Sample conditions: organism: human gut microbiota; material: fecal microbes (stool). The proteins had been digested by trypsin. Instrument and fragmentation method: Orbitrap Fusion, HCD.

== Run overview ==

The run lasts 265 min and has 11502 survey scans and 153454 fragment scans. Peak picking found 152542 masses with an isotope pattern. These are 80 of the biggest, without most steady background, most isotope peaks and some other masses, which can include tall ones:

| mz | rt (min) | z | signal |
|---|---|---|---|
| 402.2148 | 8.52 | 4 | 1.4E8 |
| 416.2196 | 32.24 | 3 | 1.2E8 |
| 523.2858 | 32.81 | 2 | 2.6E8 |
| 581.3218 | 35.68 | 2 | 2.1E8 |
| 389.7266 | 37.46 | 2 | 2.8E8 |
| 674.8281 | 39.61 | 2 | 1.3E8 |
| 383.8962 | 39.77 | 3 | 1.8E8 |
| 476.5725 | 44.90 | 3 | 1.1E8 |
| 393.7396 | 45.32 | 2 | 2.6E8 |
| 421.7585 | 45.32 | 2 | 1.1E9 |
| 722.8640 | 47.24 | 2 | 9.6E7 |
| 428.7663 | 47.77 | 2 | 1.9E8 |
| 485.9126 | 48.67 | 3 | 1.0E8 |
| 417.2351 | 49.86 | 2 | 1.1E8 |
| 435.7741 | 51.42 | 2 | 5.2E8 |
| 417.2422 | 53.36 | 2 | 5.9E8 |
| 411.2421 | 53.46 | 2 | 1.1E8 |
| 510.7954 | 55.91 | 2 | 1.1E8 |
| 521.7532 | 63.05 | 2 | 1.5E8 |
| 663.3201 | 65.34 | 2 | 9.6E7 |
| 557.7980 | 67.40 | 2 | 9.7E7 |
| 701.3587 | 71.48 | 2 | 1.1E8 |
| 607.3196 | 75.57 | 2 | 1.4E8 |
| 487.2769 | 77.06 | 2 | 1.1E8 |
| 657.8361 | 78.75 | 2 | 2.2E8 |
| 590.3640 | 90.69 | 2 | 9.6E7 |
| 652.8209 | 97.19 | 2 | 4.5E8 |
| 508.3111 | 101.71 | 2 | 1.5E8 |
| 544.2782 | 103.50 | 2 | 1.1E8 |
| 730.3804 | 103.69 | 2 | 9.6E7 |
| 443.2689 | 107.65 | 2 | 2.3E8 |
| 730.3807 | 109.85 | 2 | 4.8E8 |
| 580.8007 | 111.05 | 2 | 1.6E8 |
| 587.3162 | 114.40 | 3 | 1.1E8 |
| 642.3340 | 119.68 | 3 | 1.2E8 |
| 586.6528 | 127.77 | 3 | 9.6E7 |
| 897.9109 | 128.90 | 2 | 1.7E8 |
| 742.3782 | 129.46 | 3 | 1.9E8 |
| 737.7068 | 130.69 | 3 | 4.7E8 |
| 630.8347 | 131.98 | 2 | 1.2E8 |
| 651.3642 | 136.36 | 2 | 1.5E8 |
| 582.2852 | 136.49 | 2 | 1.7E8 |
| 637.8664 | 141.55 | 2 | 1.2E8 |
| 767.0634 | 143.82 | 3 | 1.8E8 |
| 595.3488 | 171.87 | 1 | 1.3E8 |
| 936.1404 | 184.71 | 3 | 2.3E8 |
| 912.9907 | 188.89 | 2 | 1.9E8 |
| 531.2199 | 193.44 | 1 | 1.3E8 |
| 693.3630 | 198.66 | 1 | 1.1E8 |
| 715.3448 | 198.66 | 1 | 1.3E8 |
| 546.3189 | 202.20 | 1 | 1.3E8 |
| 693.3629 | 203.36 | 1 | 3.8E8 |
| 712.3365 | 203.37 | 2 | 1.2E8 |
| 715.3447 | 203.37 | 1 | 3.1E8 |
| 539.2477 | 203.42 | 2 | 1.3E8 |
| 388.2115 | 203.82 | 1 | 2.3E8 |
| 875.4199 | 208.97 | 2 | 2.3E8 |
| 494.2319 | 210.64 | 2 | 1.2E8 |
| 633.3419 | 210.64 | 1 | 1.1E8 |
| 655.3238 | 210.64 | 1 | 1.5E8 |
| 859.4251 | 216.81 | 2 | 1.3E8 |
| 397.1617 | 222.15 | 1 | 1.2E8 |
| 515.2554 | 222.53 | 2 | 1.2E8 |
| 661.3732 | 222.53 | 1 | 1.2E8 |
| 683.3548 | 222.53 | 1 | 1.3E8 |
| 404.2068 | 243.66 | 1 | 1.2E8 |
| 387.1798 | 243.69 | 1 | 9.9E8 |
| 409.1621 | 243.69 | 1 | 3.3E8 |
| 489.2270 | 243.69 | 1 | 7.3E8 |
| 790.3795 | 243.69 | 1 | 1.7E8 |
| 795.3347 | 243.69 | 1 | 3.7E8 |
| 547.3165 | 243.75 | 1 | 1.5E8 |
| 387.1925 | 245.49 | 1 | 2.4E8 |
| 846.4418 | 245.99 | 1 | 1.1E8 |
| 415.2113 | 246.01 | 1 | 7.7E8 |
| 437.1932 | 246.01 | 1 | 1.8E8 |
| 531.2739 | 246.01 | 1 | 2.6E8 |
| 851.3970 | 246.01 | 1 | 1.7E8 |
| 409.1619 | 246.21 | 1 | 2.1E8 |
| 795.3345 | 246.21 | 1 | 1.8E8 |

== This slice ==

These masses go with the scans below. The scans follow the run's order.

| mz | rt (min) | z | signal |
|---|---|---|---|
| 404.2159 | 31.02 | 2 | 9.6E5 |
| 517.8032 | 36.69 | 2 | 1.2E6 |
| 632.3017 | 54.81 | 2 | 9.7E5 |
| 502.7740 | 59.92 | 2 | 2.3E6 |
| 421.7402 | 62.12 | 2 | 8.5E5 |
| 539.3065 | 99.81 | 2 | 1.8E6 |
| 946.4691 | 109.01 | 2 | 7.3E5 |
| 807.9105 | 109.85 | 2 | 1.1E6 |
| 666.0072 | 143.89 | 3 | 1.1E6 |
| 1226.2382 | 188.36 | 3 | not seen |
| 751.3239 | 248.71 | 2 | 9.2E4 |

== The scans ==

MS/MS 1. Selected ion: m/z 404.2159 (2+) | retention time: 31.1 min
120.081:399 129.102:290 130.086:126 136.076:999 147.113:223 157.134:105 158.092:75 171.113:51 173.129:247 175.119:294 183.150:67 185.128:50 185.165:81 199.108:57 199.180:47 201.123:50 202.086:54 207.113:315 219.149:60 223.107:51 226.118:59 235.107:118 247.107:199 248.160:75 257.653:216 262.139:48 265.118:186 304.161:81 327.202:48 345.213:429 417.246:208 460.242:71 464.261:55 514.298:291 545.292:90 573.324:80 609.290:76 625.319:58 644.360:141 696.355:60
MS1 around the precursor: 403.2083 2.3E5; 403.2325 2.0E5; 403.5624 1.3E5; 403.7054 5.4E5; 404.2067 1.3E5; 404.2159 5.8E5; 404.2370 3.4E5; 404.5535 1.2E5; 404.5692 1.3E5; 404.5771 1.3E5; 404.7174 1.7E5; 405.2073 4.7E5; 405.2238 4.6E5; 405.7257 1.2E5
Ions assigned:
mz,ion
147.113,y1
248.160,y2
345.213,y3
460.242,y4
573.324,y5
644.360,y6
235.107,b2
129.102,y1-H2O
130.086,y1-NH3
327.202,y3-H2O
207.113,a2
157.134,internal AI-CO
171.113,internal PT-CO
185.128,internal AI
199.108,internal PT
136.076,Imm-Y
Sequence: YAIDPTK
Posterior probability: 99%
Alternative assignments: nothing close

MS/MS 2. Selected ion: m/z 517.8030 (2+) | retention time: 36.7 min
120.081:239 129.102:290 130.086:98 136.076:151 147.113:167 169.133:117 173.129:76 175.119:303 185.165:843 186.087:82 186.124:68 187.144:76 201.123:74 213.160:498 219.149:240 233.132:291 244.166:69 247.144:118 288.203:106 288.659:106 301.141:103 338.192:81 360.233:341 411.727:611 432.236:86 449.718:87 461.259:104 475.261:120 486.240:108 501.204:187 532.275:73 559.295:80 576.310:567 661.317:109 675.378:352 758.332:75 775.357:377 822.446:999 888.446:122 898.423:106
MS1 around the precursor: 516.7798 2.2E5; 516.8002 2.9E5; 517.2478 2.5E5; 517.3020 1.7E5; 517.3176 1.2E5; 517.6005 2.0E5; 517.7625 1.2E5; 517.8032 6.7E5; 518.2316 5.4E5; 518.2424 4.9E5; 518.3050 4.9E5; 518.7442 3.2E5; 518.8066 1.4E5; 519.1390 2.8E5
Ions assigned:
mz,ion
175.119,y1
475.261,y4
576.310,y5
288.659,y5^2+
338.192,y6^2+
822.446,y7
411.727,y7^2+
461.259,y8^2+
213.160,b2
185.165,a2
173.129,internal VT-CO
186.124,internal KG
201.123,internal VT
219.149,internal VF-CO
247.144,internal VF
120.081,Imm-F
Sequence: LVFVTDKGR
Posterior probability: 99%
Alternative assignments: nothing close

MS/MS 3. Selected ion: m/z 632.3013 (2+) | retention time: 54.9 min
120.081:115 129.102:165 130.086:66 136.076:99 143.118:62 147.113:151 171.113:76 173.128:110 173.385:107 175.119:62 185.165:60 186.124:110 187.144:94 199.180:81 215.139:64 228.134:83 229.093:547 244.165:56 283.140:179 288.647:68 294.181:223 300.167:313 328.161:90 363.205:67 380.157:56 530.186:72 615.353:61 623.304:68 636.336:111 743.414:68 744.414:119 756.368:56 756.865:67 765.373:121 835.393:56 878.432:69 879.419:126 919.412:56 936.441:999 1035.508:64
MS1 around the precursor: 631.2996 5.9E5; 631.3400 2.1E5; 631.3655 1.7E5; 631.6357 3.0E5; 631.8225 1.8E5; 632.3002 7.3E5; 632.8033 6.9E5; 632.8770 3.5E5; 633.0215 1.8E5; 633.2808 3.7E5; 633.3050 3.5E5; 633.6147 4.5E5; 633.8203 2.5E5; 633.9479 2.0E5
Ions assigned:
mz,ion
147.113,y1
294.181,y2
636.336,y5
765.373,y6
879.419,y7
936.441,y8
1035.508,y9
229.093,b3
328.161,b4
129.102,y1-H2O
130.086,y1-NH3
919.412,y8-NH3
300.167,a4
120.081,Imm-F
Sequence: GGNVGNENDIFK
Posterior probability: 99%
Alternative assignments: nothing close

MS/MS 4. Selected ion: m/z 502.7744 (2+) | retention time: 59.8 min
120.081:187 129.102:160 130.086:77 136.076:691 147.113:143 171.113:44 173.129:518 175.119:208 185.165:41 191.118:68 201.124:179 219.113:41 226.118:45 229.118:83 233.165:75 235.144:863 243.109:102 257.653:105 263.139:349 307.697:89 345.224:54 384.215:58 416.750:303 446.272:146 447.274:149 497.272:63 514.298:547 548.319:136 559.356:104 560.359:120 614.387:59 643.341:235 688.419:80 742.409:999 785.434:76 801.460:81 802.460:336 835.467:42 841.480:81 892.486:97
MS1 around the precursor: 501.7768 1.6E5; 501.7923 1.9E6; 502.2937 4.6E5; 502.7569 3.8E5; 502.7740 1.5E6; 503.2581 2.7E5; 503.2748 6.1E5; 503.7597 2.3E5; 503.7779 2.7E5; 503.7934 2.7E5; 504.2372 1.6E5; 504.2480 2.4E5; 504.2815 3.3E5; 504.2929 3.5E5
Ions assigned:
mz,ion
175.119,y1
514.298,y4
257.653,y4^2+
643.341,y5
742.409,y6
841.480,y7
263.139,b2
497.272,y4-NH3
235.144,a2
201.124,internal VE-CO
229.118,internal VE
136.076,Imm-Y
Sequence: YVVEPLER
Posterior probability: 99%
Alternative assignments: nothing close

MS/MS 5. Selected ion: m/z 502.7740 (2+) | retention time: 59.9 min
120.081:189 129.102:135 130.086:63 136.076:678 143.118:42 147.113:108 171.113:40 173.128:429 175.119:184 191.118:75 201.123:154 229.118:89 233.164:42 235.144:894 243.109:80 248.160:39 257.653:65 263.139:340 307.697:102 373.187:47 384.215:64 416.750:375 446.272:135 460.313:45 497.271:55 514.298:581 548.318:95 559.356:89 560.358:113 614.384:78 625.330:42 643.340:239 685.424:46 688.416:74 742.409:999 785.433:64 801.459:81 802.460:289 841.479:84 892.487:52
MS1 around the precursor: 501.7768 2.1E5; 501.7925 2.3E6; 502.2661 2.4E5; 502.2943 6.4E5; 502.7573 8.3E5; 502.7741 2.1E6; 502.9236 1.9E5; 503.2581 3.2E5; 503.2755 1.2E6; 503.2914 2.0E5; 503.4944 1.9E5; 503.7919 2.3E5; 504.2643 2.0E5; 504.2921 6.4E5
The same precursor as scan 4 and at about the same time. The peaks in common include scan 4's b2, y1, y4, y4^2+, y5, y6 and y7.
Ions assigned:
mz,ion
175.119,y1
514.298,y4
257.653,y4^2+
643.340,y5
742.409,y6
841.479,y7
263.139,b2
497.271,y4-NH3
625.330,y5-H2O
235.144,a2
201.123,internal VE-CO
229.118,internal VE
136.076,Imm-Y
Sequence: YVVEPLER
Posterior probability: 99%
Alternative assignments: nothing close

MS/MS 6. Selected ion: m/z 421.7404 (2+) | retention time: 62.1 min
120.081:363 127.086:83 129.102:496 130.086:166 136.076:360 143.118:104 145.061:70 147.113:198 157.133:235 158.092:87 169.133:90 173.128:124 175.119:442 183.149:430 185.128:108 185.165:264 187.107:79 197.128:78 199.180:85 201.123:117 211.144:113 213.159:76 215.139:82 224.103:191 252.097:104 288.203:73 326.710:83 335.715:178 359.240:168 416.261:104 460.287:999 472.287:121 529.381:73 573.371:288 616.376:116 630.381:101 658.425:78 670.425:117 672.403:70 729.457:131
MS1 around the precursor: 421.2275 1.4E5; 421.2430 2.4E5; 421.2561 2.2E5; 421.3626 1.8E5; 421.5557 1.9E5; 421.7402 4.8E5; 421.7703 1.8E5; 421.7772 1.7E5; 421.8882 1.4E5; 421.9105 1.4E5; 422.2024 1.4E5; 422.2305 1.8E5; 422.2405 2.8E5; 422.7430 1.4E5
Ions assigned:
mz,ion
175.119,y1
288.203,y2
359.240,y3
460.287,y4
573.371,y5
670.425,y6
335.715,y6^2+
158.092,y1-NH3
326.710,y6-H2O^2+
252.097,b3-H2O
145.061,a2
Sequence: DGPITALR
Posterior probability: 99%
Alternative assignments: nothing close

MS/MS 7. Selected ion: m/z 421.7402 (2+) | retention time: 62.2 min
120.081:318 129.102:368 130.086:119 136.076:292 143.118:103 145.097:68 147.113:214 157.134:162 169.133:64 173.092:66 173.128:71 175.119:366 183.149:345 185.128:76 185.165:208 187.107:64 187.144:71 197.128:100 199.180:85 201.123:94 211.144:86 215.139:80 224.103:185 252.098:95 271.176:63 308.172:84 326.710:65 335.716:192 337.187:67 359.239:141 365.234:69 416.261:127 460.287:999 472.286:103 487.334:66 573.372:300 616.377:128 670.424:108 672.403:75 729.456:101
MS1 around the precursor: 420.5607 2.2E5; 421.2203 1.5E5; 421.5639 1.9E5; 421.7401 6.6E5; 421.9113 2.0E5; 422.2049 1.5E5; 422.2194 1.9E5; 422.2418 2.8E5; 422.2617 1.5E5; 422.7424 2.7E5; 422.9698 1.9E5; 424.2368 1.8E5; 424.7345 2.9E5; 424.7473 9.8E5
The same precursor as scan 6 and at about the same time. Shared peaks include that scan's y1, y3, y4, y5, y6 and y6^2+.
Ions assigned:
mz,ion
175.119,y1
359.239,y3
460.287,y4
573.372,y5
670.424,y6
335.716,y6^2+
271.176,y2-NH3
326.710,y6-H2O^2+
252.098,b3-H2O
Sequence: DGPITALR
Posterior probability: 99%
Alternative assignments: nothing close

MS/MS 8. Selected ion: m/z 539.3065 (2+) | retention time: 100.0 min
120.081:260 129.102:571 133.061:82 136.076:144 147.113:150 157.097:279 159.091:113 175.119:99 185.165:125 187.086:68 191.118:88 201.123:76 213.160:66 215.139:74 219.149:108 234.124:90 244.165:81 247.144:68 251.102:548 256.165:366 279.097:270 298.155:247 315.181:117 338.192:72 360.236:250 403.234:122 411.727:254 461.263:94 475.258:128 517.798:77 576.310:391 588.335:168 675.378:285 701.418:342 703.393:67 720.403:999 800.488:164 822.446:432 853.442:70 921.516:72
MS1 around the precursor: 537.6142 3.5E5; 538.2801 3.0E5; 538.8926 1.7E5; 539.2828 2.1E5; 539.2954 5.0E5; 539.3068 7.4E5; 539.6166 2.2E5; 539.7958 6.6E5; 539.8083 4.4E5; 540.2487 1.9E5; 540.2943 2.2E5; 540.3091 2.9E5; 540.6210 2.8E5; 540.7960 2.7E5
Relative to scan 2, this peptide measures about 43.01 Da heavier. Shared peaks include that scan's y1, y4, y5, y6^2+, y7, y7^2+ and y8^2+. Shifted by that mass: that scan's b2 to 256.165.
Ions assigned:
mz,ion
175.119,y1
360.236,y3
475.258,y4
576.310,y5
675.378,y6
338.192,y6^2+
822.446,y7
411.727,y7^2+
921.516,y8
461.263,y8^2+
157.097,b1
256.165,b2
403.234,b3
129.102,a1
201.123,internal VT
219.149,internal VF-CO
247.144,internal VF
120.081,Imm-F
Sequence: (+43.01)-LVFVTDKGR
Posterior probability: 85%
Alternative assignments: nothing close

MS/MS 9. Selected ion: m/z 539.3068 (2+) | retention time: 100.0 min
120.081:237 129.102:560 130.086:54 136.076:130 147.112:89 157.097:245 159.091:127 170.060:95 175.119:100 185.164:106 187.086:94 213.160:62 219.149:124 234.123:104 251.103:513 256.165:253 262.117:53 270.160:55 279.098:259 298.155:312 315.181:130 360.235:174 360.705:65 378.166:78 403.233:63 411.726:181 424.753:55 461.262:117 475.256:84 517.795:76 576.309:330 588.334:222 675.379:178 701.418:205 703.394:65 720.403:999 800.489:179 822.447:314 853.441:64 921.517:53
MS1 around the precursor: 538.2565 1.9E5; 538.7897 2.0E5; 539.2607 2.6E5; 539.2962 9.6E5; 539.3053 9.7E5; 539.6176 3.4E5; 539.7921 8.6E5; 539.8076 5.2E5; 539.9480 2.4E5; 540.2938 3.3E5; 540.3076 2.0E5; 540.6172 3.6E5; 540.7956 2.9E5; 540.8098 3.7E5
Same precursor as scan 8 and at about the same time. The peaks in common include scan 8's y1, y3, y5, y6, y7, y7^2+, y8 and y8^2+.
Ions assigned:
mz,ion
175.119,y1
360.235,y3
576.309,y5
675.379,y6
822.447,y7
411.726,y7^2+
921.517,y8
461.262,y8^2+
157.097,b1
256.165,b2
403.233,b3
129.102,a1
120.081,Imm-F
Sequence: (+43.01)-LVFVTDKGR
Posterior probability: 85%
Alternative assignments: nothing close

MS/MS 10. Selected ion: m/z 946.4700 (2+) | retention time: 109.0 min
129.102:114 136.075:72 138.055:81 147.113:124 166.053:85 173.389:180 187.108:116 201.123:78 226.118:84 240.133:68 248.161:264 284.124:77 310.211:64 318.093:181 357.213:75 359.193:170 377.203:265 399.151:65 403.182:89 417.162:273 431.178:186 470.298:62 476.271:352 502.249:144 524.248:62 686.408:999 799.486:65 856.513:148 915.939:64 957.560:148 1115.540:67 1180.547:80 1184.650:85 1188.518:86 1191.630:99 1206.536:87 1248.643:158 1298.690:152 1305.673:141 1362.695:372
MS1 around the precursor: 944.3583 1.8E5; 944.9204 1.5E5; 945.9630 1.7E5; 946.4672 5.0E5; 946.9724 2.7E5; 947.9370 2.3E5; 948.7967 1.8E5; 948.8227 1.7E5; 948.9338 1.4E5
Ions assigned:
mz,ion
147.113,y1
248.161,y2
377.203,y3
476.271,y4
686.408,y6
799.486,y7
856.513,y8
957.560,y9
1191.630,y11
1248.643,y12
1305.673,y13
1362.695,y14
187.108,b2
417.162,b4
1206.536,b13
129.102,y1-H2O
359.193,y3-H2O
1184.650,y12-CH4SO
1298.690,y14-CH4SO
284.124,b3-H2O
399.151,b4-H2O
1188.518,b13-H2O
310.211,internal PIV
318.093,internal SDD
431.178,internal SDDL
Sequence: VSDDLGGGSM(+15.99)TGLPIVETK
Posterior probability: 99%
Alternative assignments: nothing close

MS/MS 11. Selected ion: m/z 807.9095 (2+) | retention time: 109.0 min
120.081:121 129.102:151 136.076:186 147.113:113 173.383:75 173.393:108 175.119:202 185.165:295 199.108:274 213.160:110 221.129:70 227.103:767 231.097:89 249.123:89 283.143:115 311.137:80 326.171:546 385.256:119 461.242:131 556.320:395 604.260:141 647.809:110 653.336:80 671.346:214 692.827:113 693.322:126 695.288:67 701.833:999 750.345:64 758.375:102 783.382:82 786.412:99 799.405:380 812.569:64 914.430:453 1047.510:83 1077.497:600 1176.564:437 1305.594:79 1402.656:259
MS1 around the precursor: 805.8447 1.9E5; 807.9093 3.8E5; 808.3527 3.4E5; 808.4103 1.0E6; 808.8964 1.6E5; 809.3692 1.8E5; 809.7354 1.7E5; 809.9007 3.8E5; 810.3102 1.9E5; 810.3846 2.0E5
Ions assigned:
mz,ion
175.119,y1
385.256,y3
556.320,y5
671.346,y6
799.405,y7
914.430,y8
1077.497,y9
1176.564,y10
1402.656,y12
701.833,y12^2+
758.375,y13^2+
213.160,b2
653.336,y6-H2O
692.827,y12-H2O^2+
693.322,y12-NH3^2+
185.165,a2
199.108,internal PE-CO
227.103,internal PE
326.171,internal PEV
604.260,internal PEVYD
136.076,Imm-Y
Sequence: VLPEVYDQDGNPLR
Posterior probability: 99%
Alternative assignments: nothing close

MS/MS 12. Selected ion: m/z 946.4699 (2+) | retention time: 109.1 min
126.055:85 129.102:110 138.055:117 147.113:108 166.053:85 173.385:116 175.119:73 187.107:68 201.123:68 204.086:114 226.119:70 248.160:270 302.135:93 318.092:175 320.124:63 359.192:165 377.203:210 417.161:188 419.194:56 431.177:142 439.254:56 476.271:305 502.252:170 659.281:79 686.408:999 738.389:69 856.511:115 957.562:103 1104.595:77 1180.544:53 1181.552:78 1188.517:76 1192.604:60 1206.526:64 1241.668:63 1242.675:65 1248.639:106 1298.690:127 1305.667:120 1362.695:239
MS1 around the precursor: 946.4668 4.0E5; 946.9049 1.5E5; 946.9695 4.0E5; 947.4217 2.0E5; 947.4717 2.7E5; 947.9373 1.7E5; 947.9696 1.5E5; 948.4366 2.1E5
Same precursor as scan 10 and at about the same time. Shared peaks include scan 10's y3, y4, y6, y8, y9, y12, y13 and y14.
Ions assigned:
mz,ion
147.113,y1
248.160,y2
377.203,y3
476.271,y4
686.408,y6
856.511,y8
957.562,y9
1104.595,y10
1248.639,y12
1305.667,y13
1362.695,y14
738.389,y15^2+
187.107,b2
302.135,b3
417.161,b4
1206.526,b13
129.102,y1-H2O
359.192,y3-H2O
1241.668,y13-CH4SO
1298.690,y14-CH4SO
1188.517,b13-H2O
318.092,internal SDD
419.194,internal M(+15.99)TGL
431.177,internal SDDL
439.254,internal PIVE
1242.675,y13-CH4SO isotope
Sequence: VSDDLGGGSM(+15.99)TGLPIVETK
Posterior probability: 99%
Alternative assignments: nothing close

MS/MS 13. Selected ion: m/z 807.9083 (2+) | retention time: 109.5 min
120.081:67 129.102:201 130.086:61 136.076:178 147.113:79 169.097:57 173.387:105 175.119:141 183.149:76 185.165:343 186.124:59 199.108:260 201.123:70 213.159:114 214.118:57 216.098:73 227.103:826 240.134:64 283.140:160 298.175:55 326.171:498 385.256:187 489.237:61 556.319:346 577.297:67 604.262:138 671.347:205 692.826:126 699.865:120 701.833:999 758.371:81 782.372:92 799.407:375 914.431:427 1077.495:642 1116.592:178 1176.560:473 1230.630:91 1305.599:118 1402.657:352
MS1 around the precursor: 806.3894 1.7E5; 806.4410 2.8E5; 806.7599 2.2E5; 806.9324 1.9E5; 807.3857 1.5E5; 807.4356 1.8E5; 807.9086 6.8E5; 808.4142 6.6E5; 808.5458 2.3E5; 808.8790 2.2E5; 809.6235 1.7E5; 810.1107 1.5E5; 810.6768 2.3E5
Same precursor as scan 11 and at about the same time. Recurring here: that scan's y6, y7, y8, y9, y10, y12, y12^2+ and y13^2+.
Ions assigned:
mz,ion
175.119,y1
385.256,y3
556.319,y5
671.347,y6
799.407,y7
914.431,y8
1077.495,y9
1176.560,y10
1305.599,y11
1402.657,y12
701.833,y12^2+
758.371,y13^2+
213.159,b2
782.372,y7-NH3
692.826,y12-H2O^2+
185.165,a2
199.108,internal PE-CO
227.103,internal PE
326.171,internal PEV
489.237,internal PEVY
604.262,internal PEVYD
136.076,Imm-Y
Sequence: VLPEVYDQDGNPLR
Posterior probability: 99%
Alternative assignments: nothing close

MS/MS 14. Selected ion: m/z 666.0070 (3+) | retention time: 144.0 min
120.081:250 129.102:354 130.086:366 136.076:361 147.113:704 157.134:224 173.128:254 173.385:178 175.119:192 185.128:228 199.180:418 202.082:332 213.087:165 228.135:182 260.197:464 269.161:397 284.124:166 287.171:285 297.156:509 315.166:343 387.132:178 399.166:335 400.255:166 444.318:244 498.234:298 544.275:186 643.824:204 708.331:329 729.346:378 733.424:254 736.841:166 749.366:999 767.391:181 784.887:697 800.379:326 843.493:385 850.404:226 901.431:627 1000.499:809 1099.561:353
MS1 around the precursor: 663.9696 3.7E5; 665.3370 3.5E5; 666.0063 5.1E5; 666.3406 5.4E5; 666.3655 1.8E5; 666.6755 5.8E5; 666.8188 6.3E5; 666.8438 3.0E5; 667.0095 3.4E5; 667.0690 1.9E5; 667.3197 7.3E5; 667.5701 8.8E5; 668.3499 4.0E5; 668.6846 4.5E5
Ions assigned:
mz,ion
175.119,y1
729.346,y6
800.379,y7
901.431,y8
1000.499,y9
1099.561,y10
749.366,y13^2+
784.887,y14^2+
202.082,b3
315.166,b4
297.156,b4-H2O
287.171,a4
157.134,internal IA-CO
185.128,internal IA
213.087,internal PD
284.124,internal APD
399.166,internal PDW
498.234,internal PDWV
Sequence: GGSLIAPDWVVTAGHC(+57.02)ISR
Posterior probability: 99%
Alternative assignments: nothing close

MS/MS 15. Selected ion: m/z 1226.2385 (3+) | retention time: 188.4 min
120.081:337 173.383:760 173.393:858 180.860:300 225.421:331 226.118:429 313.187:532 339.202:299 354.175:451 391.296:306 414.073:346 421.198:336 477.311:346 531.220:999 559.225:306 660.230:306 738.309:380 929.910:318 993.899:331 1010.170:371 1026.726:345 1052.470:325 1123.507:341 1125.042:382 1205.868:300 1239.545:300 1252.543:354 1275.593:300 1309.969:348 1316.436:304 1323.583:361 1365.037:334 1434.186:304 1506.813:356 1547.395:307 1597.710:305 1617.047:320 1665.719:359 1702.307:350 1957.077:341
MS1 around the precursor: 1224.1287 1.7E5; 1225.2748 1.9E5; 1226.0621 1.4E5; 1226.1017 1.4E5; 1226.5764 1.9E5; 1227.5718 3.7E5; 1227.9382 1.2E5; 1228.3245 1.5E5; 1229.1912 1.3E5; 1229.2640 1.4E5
Ions assigned:
mz,ion
738.309,y6
1052.470,y9
1123.507,y10
1252.543,y11
1323.583,y12
313.187,b3
Sequence: VVNVEDLGSDGYIYGNIITDGSAAEASQVM(+15.99)SDQNK picked at isotope +1
Posterior probability: 60%
Alternative assignments: nothing close

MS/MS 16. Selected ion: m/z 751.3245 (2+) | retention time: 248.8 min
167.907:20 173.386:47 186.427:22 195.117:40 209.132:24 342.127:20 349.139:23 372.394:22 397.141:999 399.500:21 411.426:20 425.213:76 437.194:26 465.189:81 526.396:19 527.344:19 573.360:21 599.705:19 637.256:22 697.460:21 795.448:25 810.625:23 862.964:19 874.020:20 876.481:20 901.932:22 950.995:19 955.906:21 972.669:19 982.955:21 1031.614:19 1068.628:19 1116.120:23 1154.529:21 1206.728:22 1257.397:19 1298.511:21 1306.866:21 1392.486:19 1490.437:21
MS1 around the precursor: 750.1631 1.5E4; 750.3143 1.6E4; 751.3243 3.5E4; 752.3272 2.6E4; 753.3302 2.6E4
Ions assigned: none
Sequence: unassigned

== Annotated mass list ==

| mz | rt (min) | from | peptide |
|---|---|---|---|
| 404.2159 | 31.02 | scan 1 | YAIDPTK |
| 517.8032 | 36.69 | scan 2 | LVFVTDKGR |
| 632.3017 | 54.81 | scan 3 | GGNVGNENDIFK |
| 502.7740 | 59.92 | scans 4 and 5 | YVVEPLER |
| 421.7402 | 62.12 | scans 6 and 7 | DGPITALR |
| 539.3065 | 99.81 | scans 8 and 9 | (+43.01)-LVFVTDKGR |
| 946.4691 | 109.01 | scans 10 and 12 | VSDDLGGGSM(+15.99)TGLPIVETK |
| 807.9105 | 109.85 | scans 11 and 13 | VLPEVYDQDGNPLR |
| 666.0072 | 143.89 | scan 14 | GGSLIAPDWVVTAGHC(+57.02)ISR |
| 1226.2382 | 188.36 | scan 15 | VVNVEDLGSDGYIYGNIITDGSAAEASQVM(+15.99)SDQNK picked at isotope +1 (uncertain) |
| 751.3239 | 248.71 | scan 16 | unknown |